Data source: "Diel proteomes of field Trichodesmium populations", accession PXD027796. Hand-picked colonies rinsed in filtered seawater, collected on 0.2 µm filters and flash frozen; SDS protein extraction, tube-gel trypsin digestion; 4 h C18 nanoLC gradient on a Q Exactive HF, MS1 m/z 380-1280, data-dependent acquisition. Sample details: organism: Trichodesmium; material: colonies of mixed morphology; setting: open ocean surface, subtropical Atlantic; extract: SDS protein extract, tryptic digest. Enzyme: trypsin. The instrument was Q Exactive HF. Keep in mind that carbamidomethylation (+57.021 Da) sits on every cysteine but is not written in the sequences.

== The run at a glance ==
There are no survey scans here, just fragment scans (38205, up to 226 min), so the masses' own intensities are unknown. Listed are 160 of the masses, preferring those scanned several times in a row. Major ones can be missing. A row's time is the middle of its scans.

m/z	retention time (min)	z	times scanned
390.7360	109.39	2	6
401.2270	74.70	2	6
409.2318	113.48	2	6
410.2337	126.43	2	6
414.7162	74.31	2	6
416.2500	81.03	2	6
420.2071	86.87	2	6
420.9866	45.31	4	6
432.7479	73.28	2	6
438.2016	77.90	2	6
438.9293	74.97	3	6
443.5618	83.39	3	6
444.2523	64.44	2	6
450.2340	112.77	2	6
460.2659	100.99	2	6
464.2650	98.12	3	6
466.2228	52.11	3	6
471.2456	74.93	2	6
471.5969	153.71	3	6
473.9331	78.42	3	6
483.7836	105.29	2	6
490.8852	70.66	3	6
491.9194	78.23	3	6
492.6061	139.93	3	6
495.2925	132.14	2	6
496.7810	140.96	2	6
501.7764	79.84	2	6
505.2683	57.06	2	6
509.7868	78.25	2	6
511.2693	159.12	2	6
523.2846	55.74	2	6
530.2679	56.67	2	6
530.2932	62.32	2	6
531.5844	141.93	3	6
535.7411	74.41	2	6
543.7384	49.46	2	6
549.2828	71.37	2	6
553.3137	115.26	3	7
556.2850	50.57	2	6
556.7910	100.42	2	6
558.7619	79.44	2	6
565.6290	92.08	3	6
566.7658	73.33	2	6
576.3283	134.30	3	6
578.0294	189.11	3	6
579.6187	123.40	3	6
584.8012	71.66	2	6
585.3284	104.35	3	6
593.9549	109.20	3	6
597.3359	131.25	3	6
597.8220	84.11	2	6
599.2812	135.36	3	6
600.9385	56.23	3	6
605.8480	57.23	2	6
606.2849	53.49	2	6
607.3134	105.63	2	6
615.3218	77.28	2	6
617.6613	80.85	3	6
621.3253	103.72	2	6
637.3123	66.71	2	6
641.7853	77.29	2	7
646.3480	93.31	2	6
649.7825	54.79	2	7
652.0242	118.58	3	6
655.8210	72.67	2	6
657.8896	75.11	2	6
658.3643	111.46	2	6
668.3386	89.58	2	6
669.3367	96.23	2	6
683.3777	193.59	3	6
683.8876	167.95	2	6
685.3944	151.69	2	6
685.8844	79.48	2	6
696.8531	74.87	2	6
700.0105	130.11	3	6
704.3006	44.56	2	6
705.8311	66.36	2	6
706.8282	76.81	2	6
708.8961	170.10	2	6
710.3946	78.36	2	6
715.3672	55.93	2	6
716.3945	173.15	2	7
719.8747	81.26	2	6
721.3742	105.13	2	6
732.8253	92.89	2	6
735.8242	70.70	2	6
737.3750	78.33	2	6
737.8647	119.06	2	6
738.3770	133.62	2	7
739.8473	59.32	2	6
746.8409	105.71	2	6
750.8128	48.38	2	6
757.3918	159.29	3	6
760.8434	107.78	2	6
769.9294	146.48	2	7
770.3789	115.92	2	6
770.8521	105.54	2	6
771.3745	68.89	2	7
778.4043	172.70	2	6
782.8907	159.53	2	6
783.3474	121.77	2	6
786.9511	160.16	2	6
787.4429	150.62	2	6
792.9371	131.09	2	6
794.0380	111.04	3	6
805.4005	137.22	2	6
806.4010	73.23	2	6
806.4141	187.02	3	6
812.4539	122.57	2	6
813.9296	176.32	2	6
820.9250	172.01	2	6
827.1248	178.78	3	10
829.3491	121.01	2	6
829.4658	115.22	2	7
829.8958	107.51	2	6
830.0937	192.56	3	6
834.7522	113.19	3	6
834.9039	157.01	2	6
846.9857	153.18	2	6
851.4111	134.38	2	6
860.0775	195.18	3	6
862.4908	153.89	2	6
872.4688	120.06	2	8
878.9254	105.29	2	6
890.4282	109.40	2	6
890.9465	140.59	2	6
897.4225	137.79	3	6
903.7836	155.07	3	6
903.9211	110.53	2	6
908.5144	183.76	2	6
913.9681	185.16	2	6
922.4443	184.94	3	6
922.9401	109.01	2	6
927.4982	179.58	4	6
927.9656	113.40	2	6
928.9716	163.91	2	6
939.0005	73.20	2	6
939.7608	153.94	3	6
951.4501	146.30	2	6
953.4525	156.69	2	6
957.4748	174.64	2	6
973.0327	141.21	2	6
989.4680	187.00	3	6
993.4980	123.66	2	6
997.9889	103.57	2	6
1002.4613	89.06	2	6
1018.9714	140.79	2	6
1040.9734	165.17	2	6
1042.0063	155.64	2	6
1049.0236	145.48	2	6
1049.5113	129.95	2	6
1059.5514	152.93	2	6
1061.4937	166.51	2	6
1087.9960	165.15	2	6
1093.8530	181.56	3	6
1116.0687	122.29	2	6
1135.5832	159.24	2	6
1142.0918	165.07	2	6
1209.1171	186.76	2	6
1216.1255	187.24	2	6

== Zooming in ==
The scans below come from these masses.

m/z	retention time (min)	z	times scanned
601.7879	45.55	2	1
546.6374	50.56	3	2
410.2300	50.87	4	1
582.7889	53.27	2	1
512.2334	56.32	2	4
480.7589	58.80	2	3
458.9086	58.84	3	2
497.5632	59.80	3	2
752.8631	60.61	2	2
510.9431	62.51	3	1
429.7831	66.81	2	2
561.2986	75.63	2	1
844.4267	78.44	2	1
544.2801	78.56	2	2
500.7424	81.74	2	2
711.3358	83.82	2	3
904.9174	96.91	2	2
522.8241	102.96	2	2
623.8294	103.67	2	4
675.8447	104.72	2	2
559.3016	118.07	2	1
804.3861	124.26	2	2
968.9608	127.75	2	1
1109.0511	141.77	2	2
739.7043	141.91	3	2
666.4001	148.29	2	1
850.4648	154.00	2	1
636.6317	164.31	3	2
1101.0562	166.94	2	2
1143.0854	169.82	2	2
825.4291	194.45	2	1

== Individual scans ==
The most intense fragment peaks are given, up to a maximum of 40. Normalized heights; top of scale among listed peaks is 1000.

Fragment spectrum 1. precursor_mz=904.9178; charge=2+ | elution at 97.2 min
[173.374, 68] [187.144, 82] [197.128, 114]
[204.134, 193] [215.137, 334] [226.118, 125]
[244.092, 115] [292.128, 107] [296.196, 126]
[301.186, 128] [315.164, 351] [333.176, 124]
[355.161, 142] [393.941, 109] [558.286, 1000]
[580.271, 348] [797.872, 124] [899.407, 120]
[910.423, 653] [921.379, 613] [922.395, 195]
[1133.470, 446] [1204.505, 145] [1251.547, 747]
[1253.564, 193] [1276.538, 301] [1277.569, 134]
Interpretation: LTVGYAAPDPEDPQEGK plus a sodium ion in place of a proton (+21.982 Da), site not determined (0.40) / something unlisted (0.60)
Explained peaks: 204.13 [y2+] | 333.18 [y3+] | 558.29 [y5+] | 899.41 [y8+] | 1133.47 [y10+] | 1204.51 [y11+] | 215.14 [b2+] | 910.42 [b9+] | 1251.55 [b12+] | 315.16 [y3-H2O+] | 197.13 [b2-H2O+] | 296.20 [b3-H2O+] | 187.14 [a2+] | 226.12 [internal PQ] | 292.13 [internal GYA] | 355.16 [internal PQE]

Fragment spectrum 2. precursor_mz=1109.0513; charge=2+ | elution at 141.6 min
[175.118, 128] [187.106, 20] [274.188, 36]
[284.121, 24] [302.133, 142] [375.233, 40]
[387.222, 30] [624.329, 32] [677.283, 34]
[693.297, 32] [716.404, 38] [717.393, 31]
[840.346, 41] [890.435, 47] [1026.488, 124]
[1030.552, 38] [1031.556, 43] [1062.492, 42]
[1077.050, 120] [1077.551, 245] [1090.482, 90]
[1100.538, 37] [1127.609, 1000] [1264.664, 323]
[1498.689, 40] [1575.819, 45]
Interpretation: VSDLYDM[Oxidation]IHPNSLNNLTVR (0.99)
Explained peaks: 175.12 [y1+] | 274.19 [y2+] | 375.23 [y3+] | 716.40 [y6+] | 1030.55 [y9+] | 1127.61 [y10+] | 1264.66 [y11+] | 187.11 [b2+] | 302.13 [b3+] | 693.30 [b6+] | 840.35 [b7+] | 1090.48 [b9+] | 624.33 [y11-NH3++] | 1575.82 [y14-CH4SO+] | 284.12 [b3-H2O+] | 1026.49 [b9-CH4SO+] | 1062.49 [a9+] | 1077.05 [prec-CH4SO++] | 1100.54 [prec-NH3++] | 1031.56 [y9+ 13C] | 1077.55 [prec-CH4SO++ 13C]

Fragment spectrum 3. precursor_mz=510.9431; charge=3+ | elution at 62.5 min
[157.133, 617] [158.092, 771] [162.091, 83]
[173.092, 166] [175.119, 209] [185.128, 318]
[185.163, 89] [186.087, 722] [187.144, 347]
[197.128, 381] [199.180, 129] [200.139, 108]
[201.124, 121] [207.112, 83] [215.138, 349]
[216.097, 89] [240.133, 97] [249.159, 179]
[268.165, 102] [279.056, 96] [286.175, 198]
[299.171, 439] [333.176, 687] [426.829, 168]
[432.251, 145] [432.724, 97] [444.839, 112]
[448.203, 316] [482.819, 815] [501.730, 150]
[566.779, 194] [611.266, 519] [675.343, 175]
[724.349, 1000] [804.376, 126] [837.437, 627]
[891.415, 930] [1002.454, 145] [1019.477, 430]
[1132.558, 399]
Interpretation: ITAILQSENEKER (0.99)
Explained peaks: 175.12 [y1+] | 432.25 [y3+] | 675.34 [y5+] | 804.38 [y6+] | 891.42 [y7+] | 1019.48 [y8+] | 1132.56 [y9+] | 566.78 [y9++] | 215.14 [b2+] | 286.18 [b3+] | 158.09 [y1-NH3+] | 1002.45 [y8-NH3+] | 501.73 [y8-NH3++] | 197.13 [b2-H2O+] | 268.17 [b3-H2O+] | 187.14 [a2+]

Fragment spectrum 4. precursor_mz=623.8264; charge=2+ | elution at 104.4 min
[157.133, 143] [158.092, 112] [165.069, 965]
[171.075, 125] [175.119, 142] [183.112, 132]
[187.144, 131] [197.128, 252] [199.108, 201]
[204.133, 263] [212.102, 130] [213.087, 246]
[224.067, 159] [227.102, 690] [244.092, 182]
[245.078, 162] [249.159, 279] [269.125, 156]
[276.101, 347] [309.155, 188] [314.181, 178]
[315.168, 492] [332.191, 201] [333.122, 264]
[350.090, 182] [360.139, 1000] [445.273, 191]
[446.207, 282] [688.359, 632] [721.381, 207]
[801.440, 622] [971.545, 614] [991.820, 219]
Interpretation: M[Oxidation]QGLIDQLQGK (0.99)
Explained peaks: 204.13 [y2+] | 332.19 [y3+] | 445.27 [y4+] | 688.36 [y6+] | 801.44 [y7+] | 971.55 [y9+] | 276.10 [b2+] | 333.12 [b3+] | 446.21 [b4+] | 314.18 [y3-H2O+] | 315.17 [y3-NH3+] | 212.10 [b2-CH4SO+] | 269.13 [b3-CH4SO+]

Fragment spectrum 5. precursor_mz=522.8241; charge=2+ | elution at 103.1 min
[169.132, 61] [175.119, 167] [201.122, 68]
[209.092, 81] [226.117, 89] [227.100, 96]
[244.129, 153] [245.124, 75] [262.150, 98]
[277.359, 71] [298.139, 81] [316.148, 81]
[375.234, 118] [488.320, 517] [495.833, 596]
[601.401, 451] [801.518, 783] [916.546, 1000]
Interpretation: KDSLLLLSR (0.99)
Explained peaks: 175.12 [y1+] | 262.15 [y2+] | 375.23 [y3+] | 488.32 [y4+] | 601.40 [y5+] | 801.52 [y7+] | 916.55 [y8+] | 244.13 [b2+] | 245.12 [y2-NH3+] | 226.12 [b2-H2O+] | 227.10 [b2-NH3+] | 201.12 [internal SL] | 298.14 [internal DSL-H2O] | 316.15 [internal DSL]

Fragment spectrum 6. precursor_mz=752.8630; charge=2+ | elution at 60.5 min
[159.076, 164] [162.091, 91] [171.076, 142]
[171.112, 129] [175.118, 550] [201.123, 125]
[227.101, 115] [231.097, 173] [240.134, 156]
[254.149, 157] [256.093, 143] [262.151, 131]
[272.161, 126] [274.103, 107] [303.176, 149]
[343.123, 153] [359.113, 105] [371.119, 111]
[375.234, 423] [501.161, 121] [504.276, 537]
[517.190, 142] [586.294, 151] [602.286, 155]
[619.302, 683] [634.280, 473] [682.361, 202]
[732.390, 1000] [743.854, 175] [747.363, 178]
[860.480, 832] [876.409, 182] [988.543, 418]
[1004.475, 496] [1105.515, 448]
Interpretation: ASDNEQKLDELSR (0.99)
Explained peaks: 175.12 [y1+] | 262.15 [y2+] | 375.23 [y3+] | 504.28 [y4+] | 619.30 [y5+] | 732.39 [y6+] | 860.48 [y7+] | 988.54 [y8+] | 159.08 [b2+] | 274.10 [b3+] | 517.19 [b5+] | 256.09 [b3-H2O+] | 371.12 [b4-NH3+] | 743.85 [prec-H2O++] | 201.12 [internal LS]

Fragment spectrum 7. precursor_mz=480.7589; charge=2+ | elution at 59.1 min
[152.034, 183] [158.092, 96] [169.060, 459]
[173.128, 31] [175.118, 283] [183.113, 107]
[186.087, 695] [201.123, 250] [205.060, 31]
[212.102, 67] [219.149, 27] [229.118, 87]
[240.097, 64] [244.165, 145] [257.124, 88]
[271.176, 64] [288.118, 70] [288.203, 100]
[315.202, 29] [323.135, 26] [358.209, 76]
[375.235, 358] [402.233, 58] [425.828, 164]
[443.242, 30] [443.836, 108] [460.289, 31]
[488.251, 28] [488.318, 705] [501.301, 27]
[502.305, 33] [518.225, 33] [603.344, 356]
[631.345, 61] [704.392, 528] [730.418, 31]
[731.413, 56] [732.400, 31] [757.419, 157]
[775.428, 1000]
Interpretation: GQATDISIR (0.99)
Explained peaks: 175.12 [y1+] | 288.20 [y2+] | 375.24 [y3+] | 488.32 [y4+] | 603.34 [y5+] | 704.39 [y6+] | 775.43 [y7+] | 186.09 [b2+] | 257.12 [b3+] | 271.18 [y2-NH3+] | 358.21 [y3-NH3+] | 757.42 [y7-H2O+] | 443.24 [y8-H2O++] | 169.06 [b2-NH3+] | 240.10 [b3-NH3+] | 158.09 [a2+] | 173.13 [internal IS-CO] | 183.11 [internal IS-H2O] | 201.12 [internal IS] | 229.12 [internal DI] | 288.12 [internal ATD]

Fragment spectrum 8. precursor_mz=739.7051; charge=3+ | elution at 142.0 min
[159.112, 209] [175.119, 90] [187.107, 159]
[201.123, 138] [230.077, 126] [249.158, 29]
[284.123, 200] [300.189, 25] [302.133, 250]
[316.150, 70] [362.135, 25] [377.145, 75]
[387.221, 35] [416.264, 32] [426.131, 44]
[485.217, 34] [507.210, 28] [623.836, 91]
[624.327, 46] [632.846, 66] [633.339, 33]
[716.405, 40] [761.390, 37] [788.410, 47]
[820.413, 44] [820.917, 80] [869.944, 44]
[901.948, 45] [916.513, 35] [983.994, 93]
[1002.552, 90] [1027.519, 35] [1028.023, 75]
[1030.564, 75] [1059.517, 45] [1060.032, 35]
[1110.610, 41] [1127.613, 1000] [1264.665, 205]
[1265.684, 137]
Same neutral mass as scan 2, in a different charge state and at about the same time. The peaks in common include scan 2's b2+, b3+, y1+, y6+, y9+, y10+ and y11+.
Interpretation: VSDLYDM[Oxidation]IHPNSLNNLTVR (0.99)
Explained peaks: 175.12 [y1+] | 716.41 [y6+] | 916.51 [y8+] | 1030.56 [y9+] | 1127.61 [y10+] | 1264.67 [y11+] | 632.85 [y11++] | 820.41 [y14++] | 901.95 [y15++] | 1059.52 [y18++] | 187.11 [b2+] | 302.13 [b3+] | 623.84 [y11-H2O++] | 624.33 [y11-NH3++] | 788.41 [y14-CH4SO++] | 869.94 [y15-CH4SO++] | 1027.52 [y18-CH4SO++] | 284.12 [b3-H2O+] | 159.11 [a2+] | 201.12 [internal SL] | 316.15 [internal SDL] | 426.13 [internal YDM[Oxidation]] | 507.21 [internal DLYD] | 820.92 [y14++ 13C] | 1028.02 [y18-CH4SO++ 13C]

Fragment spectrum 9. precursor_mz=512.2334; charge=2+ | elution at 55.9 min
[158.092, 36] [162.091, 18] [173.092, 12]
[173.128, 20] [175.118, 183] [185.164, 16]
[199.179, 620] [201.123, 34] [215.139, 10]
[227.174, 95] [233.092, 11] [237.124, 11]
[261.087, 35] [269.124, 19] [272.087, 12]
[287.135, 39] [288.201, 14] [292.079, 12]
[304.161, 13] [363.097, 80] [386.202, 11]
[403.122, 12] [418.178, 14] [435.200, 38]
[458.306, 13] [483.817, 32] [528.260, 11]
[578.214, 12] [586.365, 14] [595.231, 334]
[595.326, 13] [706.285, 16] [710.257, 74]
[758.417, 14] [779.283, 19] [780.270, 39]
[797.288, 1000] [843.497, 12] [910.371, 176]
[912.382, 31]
Interpretation: IISDCMER (0.99)
Explained peaks: 175.12 [y1+] | 304.16 [y2+] | 435.20 [y3+] | 595.23 [y4+] | 710.26 [y5+] | 797.29 [y6+] | 910.37 [y7+] | 227.17 [b2+] | 158.09 [y1-NH3+] | 287.14 [y2-NH3+] | 418.18 [y3-NH3+] | 779.28 [y6-H2O+] | 199.18 [a2+] | 173.13 [internal IS-CO] | 201.12 [internal IS] | 233.09 [internal ME-CO] | 261.09 [internal ME] | 292.08 [internal CM] | 363.10 [internal SDC]

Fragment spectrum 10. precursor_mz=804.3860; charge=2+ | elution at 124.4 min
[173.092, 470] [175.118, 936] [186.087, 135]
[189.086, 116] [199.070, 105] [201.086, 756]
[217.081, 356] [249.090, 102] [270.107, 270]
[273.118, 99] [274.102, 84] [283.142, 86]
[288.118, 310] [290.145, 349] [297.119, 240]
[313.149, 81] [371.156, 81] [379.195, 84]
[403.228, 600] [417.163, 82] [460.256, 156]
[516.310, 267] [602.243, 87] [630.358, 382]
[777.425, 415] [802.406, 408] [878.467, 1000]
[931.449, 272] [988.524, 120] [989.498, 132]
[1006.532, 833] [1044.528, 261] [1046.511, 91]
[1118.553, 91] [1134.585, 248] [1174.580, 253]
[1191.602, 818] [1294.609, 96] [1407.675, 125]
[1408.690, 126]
Interpretation: AESEGQQTFNILDR (0.99)
Explained peaks: 175.12 [y1+] | 290.15 [y2+] | 403.23 [y3+] | 516.31 [y4+] | 630.36 [y5+] | 777.43 [y6+] | 878.47 [y7+] | 1006.53 [y8+] | 1134.59 [y9+] | 1191.60 [y10+] | 1407.68 [y12+] | 201.09 [b2+] | 288.12 [b3+] | 417.16 [b4+] | 602.24 [b6+] | 273.12 [y2-NH3+] | 988.52 [y8-H2O+] | 989.50 [y8-NH3+] | 1174.58 [y10-NH3+] | 270.11 [b3-H2O+] | 173.09 [a2+] | 186.09 [internal GQ] | 189.09 [internal ES-CO] | 199.07 [internal ES-H2O] | 217.08 [internal ES] | 274.10 [internal SEG]

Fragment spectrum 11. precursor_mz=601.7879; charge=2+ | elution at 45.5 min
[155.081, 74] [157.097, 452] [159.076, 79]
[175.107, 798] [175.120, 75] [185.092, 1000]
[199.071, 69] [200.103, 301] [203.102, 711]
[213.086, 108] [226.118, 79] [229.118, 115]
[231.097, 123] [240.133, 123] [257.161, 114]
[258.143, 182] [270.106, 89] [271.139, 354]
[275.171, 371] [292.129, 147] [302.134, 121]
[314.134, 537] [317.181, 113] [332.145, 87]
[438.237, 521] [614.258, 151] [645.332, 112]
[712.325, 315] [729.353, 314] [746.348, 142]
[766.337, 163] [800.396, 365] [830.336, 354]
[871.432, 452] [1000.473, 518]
Interpretation: TTEAAQYYQK (0.99)
Explained peaks: 275.17 [y2+] | 438.24 [y3+] | 729.35 [y5+] | 800.40 [y6+] | 871.43 [y7+] | 1000.47 [y8+] | 203.10 [b2+] | 332.15 [b3+] | 257.16 [y2-H2O+] | 258.14 [y2-NH3+] | 712.33 [y5-NH3+] | 185.09 [b2-H2O+] | 314.13 [b3-H2O+] | 175.11 [a2+] | 200.10 [internal AQ] | 213.09 [internal TE-H2O] | 231.10 [internal TE] | 271.14 [internal AAQ] | 292.13 [internal QY] | 302.13 [internal TEA]

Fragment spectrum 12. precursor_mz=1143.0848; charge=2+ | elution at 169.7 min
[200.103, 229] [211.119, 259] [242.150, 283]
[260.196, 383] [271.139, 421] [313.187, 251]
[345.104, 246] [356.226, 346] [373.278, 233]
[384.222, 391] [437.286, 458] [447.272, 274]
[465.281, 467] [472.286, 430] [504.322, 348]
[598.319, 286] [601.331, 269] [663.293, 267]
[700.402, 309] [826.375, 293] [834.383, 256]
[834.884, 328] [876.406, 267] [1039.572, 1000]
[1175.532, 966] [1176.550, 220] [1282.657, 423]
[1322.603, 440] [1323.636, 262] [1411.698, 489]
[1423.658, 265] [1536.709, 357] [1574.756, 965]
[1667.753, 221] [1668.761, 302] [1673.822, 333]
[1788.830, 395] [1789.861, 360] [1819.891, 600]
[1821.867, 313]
Interpretation: IAGAALDVYENEPLEVESPLR (0.99)
Explained peaks: 472.29 [y4+] | 601.33 [y5+] | 700.40 [y6+] | 1039.57 [y9+] | 1282.66 [y11+] | 1411.70 [y12+] | 1574.76 [y13+] | 1673.82 [y14+] | 1788.83 [y15+] | 242.15 [b3+] | 313.19 [b4+] | 384.22 [b5+] | 356.23 [a5+] | 200.10 [internal AGA] | 271.14 [internal AGAA]
Probable second peptide in the scan: AM[Oxidation]FNDGVLTFPAMNVNDADTK (2+, m/z 1144.02): 663.29 [y6+] | 876.41 [y8+] | 1175.53 [y11+] | 1322.60 [y12+]

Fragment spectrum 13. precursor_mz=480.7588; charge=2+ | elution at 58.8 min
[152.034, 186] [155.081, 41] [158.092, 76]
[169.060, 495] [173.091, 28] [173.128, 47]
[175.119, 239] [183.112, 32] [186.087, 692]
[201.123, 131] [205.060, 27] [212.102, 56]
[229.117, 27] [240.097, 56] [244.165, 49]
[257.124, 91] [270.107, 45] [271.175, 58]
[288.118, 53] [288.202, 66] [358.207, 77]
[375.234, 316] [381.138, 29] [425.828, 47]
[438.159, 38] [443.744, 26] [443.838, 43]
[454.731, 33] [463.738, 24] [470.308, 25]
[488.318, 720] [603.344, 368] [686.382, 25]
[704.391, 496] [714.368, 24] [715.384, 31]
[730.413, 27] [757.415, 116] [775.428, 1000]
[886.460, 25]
The same precursor as scan 7 and at about the same time. Shared peaks include scan 7's b3+, y1+, y2+, y3+, y4+, y5+, y6+ and y7+.
Interpretation: GQATDISIR (0.99)
Explained peaks: 175.12 [y1+] | 288.20 [y2+] | 375.23 [y3+] | 488.32 [y4+] | 603.34 [y5+] | 704.39 [y6+] | 775.43 [y7+] | 186.09 [b2+] | 257.12 [b3+] | 271.18 [y2-NH3+] | 358.21 [y3-NH3+] | 470.31 [y4-H2O+] | 686.38 [y6-H2O+] | 757.42 [y7-H2O+] | 886.46 [y8-NH3+] | 169.06 [b2-NH3+] | 240.10 [b3-NH3+] | 158.09 [a2+] | 155.08 [internal AT-H2O] | 173.09 [internal AT] | 173.13 [internal IS-CO] | 183.11 [internal IS-H2O] | 201.12 [internal IS] | 229.12 [internal DI] | 270.11 [internal ATD-H2O] | 288.12 [internal ATD]

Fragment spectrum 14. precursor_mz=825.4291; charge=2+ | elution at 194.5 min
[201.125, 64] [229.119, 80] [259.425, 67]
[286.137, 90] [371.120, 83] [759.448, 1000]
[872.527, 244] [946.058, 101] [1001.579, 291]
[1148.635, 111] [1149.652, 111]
Interpretation: ISM[Oxidation]TEAELLSLRDR (0.90)
Explained peaks: 759.45 [y6+] | 872.53 [y7+] | 1001.58 [y8+] | 201.13 [b2+]

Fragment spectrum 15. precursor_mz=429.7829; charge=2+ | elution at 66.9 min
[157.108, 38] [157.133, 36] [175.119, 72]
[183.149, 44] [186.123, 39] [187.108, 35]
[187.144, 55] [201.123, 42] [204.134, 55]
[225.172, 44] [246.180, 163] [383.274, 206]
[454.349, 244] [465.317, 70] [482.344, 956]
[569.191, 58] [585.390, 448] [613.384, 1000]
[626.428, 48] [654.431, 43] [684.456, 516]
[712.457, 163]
Interpretation: RILVMVK (0.90)
Explained peaks: 246.18 [y2+] | 383.27 [b3+] | 482.34 [b4+] | 613.38 [b5+] | 712.46 [b6+] | 465.32 [b4-NH3+] | 454.35 [a4+] | 585.39 [a5+] | 684.46 [a6+]

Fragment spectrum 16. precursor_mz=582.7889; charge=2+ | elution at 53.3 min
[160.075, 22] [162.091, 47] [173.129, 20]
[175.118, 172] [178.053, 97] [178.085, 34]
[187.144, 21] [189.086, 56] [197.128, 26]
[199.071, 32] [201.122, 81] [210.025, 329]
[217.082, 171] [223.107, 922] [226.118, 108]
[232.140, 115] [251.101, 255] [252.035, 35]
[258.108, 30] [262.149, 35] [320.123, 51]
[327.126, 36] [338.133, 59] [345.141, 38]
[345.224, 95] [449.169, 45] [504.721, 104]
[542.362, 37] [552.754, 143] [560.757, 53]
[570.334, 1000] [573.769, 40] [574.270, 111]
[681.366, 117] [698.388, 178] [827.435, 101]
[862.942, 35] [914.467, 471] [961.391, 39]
Interpretation: SYSEQPQIGR (0.90)
Explained peaks: 175.12 [y1+] | 232.14 [y2+] | 345.22 [y3+] | 570.33 [y5+] | 698.39 [y6+] | 827.44 [y7+] | 914.47 [y8+] | 251.10 [b2+] | 338.13 [b3+] | 681.37 [y6-NH3+] | 320.12 [b3-H2O+] | 449.17 [b4-H2O+] | 223.11 [a2+] | 574.27 [prec-NH3++] | 189.09 [internal SE-CO] | 199.07 [internal SE-H2O] | 217.08 [internal SE] | 226.12 [internal QP] | 258.11 [internal EQ] | 327.13 [internal SEQ-H2O] | 345.14 [internal SEQ]

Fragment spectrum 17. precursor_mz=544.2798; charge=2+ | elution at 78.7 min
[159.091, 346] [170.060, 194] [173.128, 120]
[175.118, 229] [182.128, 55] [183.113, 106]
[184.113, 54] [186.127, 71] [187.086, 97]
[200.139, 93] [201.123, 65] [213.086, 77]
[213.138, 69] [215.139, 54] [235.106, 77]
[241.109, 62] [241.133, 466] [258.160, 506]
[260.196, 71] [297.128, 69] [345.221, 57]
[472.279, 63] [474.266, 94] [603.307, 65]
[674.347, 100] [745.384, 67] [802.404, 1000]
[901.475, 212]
Interpretation: WVGAAEEAVR (0.99)
Explained peaks: 175.12 [y1+] | 345.22 [y3+] | 474.27 [y4+] | 603.31 [y5+] | 674.35 [y6+] | 745.38 [y7+] | 802.40 [y8+] | 901.48 [y9+] | 258.16 [a2+] | 159.09 [immonium W]

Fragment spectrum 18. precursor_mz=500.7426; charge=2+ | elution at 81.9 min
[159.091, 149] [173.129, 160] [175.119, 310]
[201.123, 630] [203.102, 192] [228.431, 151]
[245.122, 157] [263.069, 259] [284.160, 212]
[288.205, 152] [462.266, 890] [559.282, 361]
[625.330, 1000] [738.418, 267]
Interpretation: M[Oxidation]DIYSLSR (0.98)
Explained peaks: 175.12 [y1+] | 462.27 [y4+] | 625.33 [y5+] | 738.42 [y6+] | 263.07 [b2+] | 245.12 [y2-NH3+] | 173.13 [internal SL-CO] | 201.12 [internal SL]

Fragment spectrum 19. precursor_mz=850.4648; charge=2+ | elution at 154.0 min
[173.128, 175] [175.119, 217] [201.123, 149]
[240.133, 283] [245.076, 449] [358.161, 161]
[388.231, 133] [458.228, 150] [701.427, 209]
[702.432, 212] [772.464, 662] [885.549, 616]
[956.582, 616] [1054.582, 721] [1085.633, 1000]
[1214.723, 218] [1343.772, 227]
Interpretation: EDIEKEALATLVVNR (0.99)
Explained peaks: 175.12 [y1+] | 388.23 [y3+] | 701.43 [y6+] | 772.46 [y7+] | 885.55 [y8+] | 956.58 [y9+] | 1085.63 [y10+] | 245.08 [b2+] | 358.16 [b3+] | 458.23 [internal EKEA]

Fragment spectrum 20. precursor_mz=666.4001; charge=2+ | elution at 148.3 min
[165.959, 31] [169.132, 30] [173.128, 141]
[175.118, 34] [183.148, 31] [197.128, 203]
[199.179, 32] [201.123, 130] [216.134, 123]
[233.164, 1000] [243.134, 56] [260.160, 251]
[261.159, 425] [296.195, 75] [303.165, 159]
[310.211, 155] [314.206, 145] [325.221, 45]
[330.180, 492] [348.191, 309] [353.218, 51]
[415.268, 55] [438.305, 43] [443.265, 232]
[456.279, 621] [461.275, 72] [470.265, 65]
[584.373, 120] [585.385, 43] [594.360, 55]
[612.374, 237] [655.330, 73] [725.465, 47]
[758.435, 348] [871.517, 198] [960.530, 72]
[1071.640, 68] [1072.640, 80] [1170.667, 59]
Interpretation: FISLISSKPVIQ (0.99)
Explained peaks: 260.16 [y2+] | 456.28 [y4+] | 584.37 [y5+] | 758.44 [y7+] | 871.52 [y8+] | 1071.64 [y10+] | 261.16 [b2+] | 348.19 [b3+] | 461.28 [b4+] | 1072.64 [b10+] | 243.13 [y2-NH3+] | 330.18 [b3-H2O+] | 443.27 [b4-H2O+] | 233.16 [a2+] | 169.13 [internal PV-CO] | 173.13 [internal IS-CO] | 197.13 [internal PV] | 201.12 [internal IS] | 216.13 [internal SK] | 296.20 [internal ISL-H2O] | 303.17 [internal SSK] | 310.21 [internal PVI] | 314.21 [internal ISL] | 325.22 [internal KPV] | 438.31 [internal KPVI]

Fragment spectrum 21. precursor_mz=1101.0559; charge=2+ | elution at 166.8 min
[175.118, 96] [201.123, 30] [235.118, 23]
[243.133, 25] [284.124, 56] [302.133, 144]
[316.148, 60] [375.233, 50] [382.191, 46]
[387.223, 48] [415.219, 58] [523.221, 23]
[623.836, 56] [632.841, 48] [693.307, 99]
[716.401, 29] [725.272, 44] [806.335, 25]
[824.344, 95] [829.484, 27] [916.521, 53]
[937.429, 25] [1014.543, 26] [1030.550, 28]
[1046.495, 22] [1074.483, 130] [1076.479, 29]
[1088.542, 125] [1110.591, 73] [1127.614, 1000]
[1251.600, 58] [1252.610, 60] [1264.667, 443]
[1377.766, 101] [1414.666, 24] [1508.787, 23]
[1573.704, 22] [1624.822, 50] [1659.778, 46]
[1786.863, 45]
Against scan 2, this peptide measures about 15.99 Da lighter. Shared peaks include that scan's b3+, b6+, y1+, y3+, y6+, y9+, y10+ and y11+. Shifted by that mass: scan 2's b7+ to 824.34, b9+ to 1074.48.
Interpretation: VSDLYDMIHPNSLNNLTVR (0.99)
Explained peaks: 175.12 [y1+] | 375.23 [y3+] | 716.40 [y6+] | 829.48 [y7+] | 916.52 [y8+] | 1030.55 [y9+] | 1127.61 [y10+] | 1264.67 [y11+] | 632.84 [y11++] | 1377.77 [y12+] | 1508.79 [y13+] | 1786.86 [y15+] | 302.13 [b3+] | 415.22 [b4+] | 693.31 [b6+] | 824.34 [b7+] | 937.43 [b8+] | 1074.48 [b9+] | 1110.59 [y10-NH3+] | 623.84 [y11-H2O++] | 284.12 [b3-H2O+] | 806.34 [b7-H2O+] | 387.22 [a4+] | 1046.50 [a9+] | 201.12 [internal SL] | 235.12 [internal HP] | 316.15 [internal SDL] | 382.19 [internal MIH] | 523.22 [internal LYDM]

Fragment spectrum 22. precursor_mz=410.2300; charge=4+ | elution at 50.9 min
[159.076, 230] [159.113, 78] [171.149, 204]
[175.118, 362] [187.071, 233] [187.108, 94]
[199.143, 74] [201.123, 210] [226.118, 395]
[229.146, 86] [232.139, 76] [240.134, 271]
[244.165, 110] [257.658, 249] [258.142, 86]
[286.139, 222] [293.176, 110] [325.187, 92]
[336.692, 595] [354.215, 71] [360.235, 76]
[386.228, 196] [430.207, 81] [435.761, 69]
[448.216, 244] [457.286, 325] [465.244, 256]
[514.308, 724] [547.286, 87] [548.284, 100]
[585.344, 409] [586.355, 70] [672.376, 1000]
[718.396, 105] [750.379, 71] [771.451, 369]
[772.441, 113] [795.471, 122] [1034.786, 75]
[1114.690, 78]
Interpretation: EKPQVGEVVSAGPGKR (0.99)
Explained peaks: 175.12 [y1+] | 360.24 [y3+] | 457.29 [y4+] | 229.15 [y4++] | 514.31 [y5+] | 257.66 [y5++] | 585.34 [y6+] | 293.18 [y6++] | 672.38 [y7+] | 336.69 [y7++] | 771.45 [y8+] | 386.23 [y8++] | 435.76 [y9++] | 258.14 [b2+] | 240.13 [b2-H2O+] | 465.24 [b4-H2O+] | 750.38 [b7-H2O+] | 159.08 [internal SA] | 159.11 [internal VS-CO] | 171.15 [internal VV-CO] | 187.07 [internal GE] | 187.11 [internal VS] | 199.14 [internal VV] | 226.12 [internal PQ] | 286.14 [internal VGE] | 325.19 [internal PQV] | 354.22 [internal KPQ]

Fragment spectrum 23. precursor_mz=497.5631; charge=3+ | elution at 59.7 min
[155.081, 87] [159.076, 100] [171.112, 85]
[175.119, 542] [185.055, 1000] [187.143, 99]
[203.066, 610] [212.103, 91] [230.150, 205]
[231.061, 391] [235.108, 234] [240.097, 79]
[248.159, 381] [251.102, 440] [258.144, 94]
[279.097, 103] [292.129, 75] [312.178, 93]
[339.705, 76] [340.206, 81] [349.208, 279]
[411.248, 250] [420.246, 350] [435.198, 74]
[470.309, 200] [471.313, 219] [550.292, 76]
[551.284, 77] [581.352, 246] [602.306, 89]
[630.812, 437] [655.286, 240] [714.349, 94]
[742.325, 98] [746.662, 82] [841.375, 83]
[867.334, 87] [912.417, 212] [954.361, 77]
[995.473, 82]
Interpretation: DDGYRYDSVATTK (0.90)
Explained peaks: 248.16 [y2+] | 349.21 [y3+] | 420.25 [y4+] | 602.31 [y10++] | 630.81 [y11++] | 231.06 [b2+] | 230.15 [y2-H2O+] | 867.33 [b7-H2O+] | 954.36 [b8-H2O+] | 203.07 [a2+] | 258.14 [internal SVA] | 435.20 [internal RYD]

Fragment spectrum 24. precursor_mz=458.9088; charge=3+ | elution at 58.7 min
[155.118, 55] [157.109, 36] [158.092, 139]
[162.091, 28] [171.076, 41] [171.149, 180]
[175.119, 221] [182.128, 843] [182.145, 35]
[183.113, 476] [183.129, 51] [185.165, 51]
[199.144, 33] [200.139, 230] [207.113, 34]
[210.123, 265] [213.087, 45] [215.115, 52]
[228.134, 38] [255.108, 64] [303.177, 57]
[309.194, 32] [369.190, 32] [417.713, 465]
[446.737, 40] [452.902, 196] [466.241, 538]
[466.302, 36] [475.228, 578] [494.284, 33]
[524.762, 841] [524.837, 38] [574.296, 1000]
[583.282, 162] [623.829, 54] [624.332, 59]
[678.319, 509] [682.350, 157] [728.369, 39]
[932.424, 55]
Interpretation: QVVVDRPDYAGR (0.99)
Explained peaks: 175.12 [y1+] | 303.18 [y3+] | 466.24 [y4+] | 678.32 [y6+] | 417.71 [y7++] | 475.23 [y8++] | 524.76 [y9++] | 574.30 [y10++] | 623.83 [y11++] | 228.13 [b2+] | 157.11 [y1-H2O+] | 158.09 [y1-NH3+] | 215.12 [y2-NH3+] | 932.42 [y8-NH3+] | 210.12 [b2-H2O+] | 309.19 [b3-H2O+] | 200.14 [a2+] | 452.90 [prec-H2O+++] | 171.15 [internal VV-CO] | 199.14 [internal VV] | 213.09 [internal PD] | 369.19 [internal DRP] | 624.33 [y11++ 13C]

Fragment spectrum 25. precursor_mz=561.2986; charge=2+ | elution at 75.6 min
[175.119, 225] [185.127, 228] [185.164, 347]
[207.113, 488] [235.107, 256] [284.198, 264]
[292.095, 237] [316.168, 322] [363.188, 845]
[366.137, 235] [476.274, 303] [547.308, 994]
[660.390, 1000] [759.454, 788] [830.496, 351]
Interpretation: GSM[Oxidation]AVLAISEK (0.99)
Explained peaks: 363.19 [y3+] | 476.27 [y4+] | 547.31 [y5+] | 660.39 [y6+] | 759.45 [y7+] | 830.50 [y8+] | 292.10 [b3+] | 185.13 [internal LA] | 284.20 [internal AVL]

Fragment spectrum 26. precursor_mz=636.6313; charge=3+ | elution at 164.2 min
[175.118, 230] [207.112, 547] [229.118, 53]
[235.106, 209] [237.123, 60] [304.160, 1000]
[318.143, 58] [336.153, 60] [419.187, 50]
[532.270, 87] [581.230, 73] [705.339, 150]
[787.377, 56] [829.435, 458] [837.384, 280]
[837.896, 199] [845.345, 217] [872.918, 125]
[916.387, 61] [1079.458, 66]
Interpretation: YATYAMLAGDPSILDER + a sodium ion in place of a proton (+21.982 Da) (site open) (0.90)
Explained peaks: 175.12 [y1+] | 304.16 [y2+] | 419.19 [y3+] | 532.27 [y4+] | 829.44 [y7+] | 705.34 [y13++] | 837.38 [y15++] | 872.92 [y16++] | 235.11 [b2+] | 336.15 [b3+] | 1079.46 [b10+] | 318.14 [b3-H2O+] | 207.11 [a2+] | 229.12 [internal LD]

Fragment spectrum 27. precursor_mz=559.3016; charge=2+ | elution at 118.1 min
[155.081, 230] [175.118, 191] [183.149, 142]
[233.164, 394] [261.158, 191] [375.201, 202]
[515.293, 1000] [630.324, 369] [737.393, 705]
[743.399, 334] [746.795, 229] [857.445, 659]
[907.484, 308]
Interpretation: IFNLDGSPVR (0.99)
Explained peaks: 175.12 [y1+] | 515.29 [y5+] | 630.32 [y6+] | 743.40 [y7+] | 857.45 [y8+] | 261.16 [b2+] | 375.20 [b3+] | 233.16 [a2+]

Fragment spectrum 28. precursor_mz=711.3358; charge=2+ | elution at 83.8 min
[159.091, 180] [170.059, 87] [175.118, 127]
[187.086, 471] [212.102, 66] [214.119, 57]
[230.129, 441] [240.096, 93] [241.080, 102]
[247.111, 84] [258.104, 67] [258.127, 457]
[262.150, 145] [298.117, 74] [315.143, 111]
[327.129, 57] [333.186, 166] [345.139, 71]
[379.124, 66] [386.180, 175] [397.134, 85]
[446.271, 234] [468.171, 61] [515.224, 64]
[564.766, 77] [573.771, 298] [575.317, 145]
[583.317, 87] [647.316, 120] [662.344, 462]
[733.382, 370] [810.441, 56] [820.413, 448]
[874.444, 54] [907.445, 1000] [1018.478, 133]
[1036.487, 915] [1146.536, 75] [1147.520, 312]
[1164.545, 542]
Interpretation: AWQESSASELASR (0.99)
Explained peaks: 175.12 [y1+] | 262.15 [y2+] | 333.19 [y3+] | 446.27 [y4+] | 575.32 [y5+] | 662.34 [y6+] | 733.38 [y7+] | 820.41 [y8+] | 907.45 [y9+] | 1036.49 [y10+] | 1164.55 [y11+] | 386.18 [b3+] | 515.22 [b4+] | 1018.48 [y10-H2O+] | 1146.54 [y11-H2O+] | 1147.52 [y11-NH3+] | 573.77 [y11-H2O++] | 230.13 [a2+] | 315.14 [internal WQ] | 327.13 [internal QES-H2O] | 345.14 [internal QES] | 159.09 [immonium W]

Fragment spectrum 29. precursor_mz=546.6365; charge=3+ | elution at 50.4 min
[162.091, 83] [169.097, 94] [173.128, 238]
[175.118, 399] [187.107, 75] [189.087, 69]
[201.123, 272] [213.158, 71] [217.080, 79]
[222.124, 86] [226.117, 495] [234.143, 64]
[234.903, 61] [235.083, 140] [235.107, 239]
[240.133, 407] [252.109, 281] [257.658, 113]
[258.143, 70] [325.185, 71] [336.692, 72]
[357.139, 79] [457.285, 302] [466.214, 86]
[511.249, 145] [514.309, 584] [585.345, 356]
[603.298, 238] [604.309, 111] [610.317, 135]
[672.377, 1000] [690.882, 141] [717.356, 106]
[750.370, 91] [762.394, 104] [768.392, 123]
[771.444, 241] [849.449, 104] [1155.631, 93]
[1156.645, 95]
Same neutral mass as scan 22, in a different charge state and at about the same time. Shared peaks include that scan's y1+, y4+, y5+, y5++, y6+, y7+, y7++ and y8+.
Interpretation: EKPQVGEVVSAGPGKR (0.99)
Explained peaks: 175.12 [y1+] | 457.29 [y4+] | 514.31 [y5+] | 257.66 [y5++] | 585.35 [y6+] | 672.38 [y7+] | 336.69 [y7++] | 771.44 [y8+] | 690.88 [y14++] | 258.14 [b2+] | 768.39 [b7+] | 240.13 [b2-H2O+] | 169.10 [b3-H2O++] | 750.37 [b7-H2O+] | 849.45 [b8-H2O+] | 187.11 [internal VS] | 226.12 [internal PQ] | 325.19 [internal PQV] | 511.25 [internal PQVGE] | 610.32 [internal PQVGEV]

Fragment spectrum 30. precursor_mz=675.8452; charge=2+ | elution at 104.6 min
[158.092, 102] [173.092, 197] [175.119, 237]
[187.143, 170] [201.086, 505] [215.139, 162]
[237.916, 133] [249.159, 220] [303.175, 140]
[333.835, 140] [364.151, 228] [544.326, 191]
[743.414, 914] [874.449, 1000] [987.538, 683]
Interpretation: AEYLMAQQLQR (0.99)
Explained peaks: 175.12 [y1+] | 303.18 [y2+] | 544.33 [y4+] | 743.41 [y6+] | 874.45 [y7+] | 987.54 [y8+] | 201.09 [b2+] | 364.15 [b3+] | 158.09 [y1-NH3+] | 173.09 [a2+]

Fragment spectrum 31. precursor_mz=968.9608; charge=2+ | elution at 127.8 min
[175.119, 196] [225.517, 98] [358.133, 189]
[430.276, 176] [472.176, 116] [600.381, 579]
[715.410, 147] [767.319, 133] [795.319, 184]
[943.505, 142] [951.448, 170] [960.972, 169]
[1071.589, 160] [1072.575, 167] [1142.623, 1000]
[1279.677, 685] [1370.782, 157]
Interpretation: DGGQNWHAQVEDAVGVVR (0.90)
Explained peaks: 175.12 [y1+] | 430.28 [y4+] | 600.38 [y6+] | 715.41 [y7+] | 943.51 [y9+] | 1071.59 [y10+] | 1142.62 [y11+] | 1279.68 [y12+] | 358.13 [b4+] | 472.18 [b5+] | 795.32 [b7+] | 767.32 [a7+]

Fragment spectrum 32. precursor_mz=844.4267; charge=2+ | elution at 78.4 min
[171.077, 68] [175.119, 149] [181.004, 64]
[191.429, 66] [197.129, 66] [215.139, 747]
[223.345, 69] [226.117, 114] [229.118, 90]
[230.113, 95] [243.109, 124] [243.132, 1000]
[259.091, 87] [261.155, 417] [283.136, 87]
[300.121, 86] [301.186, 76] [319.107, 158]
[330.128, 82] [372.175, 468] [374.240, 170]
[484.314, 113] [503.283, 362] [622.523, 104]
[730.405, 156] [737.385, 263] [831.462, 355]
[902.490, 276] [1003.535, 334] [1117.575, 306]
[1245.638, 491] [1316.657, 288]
Interpretation: LEEAGANTATQVELNK (0.99)
Explained peaks: 261.16 [y2+] | 374.24 [y3+] | 503.28 [y4+] | 730.41 [y6+] | 831.46 [y7+] | 902.49 [y8+] | 1003.54 [y9+] | 1117.58 [y10+] | 1245.64 [y12+] | 1316.66 [y13+] | 243.13 [b2+] | 372.18 [b3+] | 215.14 [a2+] | 229.12 [internal VE] | 230.11 [internal TQ] | 243.11 [internal GAN] | 259.09 [internal EE] | 330.13 [internal EEA]

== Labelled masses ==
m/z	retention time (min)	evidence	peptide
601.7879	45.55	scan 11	TTEAAQYYQK
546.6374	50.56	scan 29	EKPQVGEVVSAGPGKR
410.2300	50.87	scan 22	EKPQVGEVVSAGPGKR
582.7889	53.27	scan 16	SYSEQPQIGR
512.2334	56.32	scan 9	IISDCMER
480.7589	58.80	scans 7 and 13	GQATDISIR
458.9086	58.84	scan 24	QVVVDRPDYAGR
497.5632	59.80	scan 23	DDGYRYDSVATTK
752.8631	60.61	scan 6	ASDNEQKLDELSR
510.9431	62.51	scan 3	ITAILQSENEKER
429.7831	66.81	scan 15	RILVMVK
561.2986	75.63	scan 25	GSM[Oxidation]AVLAISEK
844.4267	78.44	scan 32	LEEAGANTATQVELNK
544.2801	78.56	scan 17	WVGAAEEAVR
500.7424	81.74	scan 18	M[Oxidation]DIYSLSR
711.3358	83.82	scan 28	AWQESSASELASR
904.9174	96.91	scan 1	LTVGYAAPDPEDPQEGK and a sodium ion in place of a proton (+21.982 Da), position not fixed by the fragments (only a guess)
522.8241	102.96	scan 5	KDSLLLLSR
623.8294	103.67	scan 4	M[Oxidation]QGLIDQLQGK
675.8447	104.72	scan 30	AEYLMAQQLQR
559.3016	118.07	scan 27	IFNLDGSPVR
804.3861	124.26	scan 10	AESEGQQTFNILDR
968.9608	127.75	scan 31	DGGQNWHAQVEDAVGVVR
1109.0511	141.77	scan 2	VSDLYDM[Oxidation]IHPNSLNNLTVR
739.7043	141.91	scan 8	VSDLYDM[Oxidation]IHPNSLNNLTVR
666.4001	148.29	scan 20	FISLISSKPVIQ
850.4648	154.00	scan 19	EDIEKEALATLVVNR
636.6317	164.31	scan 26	YATYAMLAGDPSILDER plus a sodium ion in place of a proton (+21.982 Da), site not determined
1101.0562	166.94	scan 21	VSDLYDMIHPNSLNNLTVR
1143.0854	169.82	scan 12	IAGAALDVYENEPLEVESPLR
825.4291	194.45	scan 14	ISM[Oxidation]TEAELLSLRDR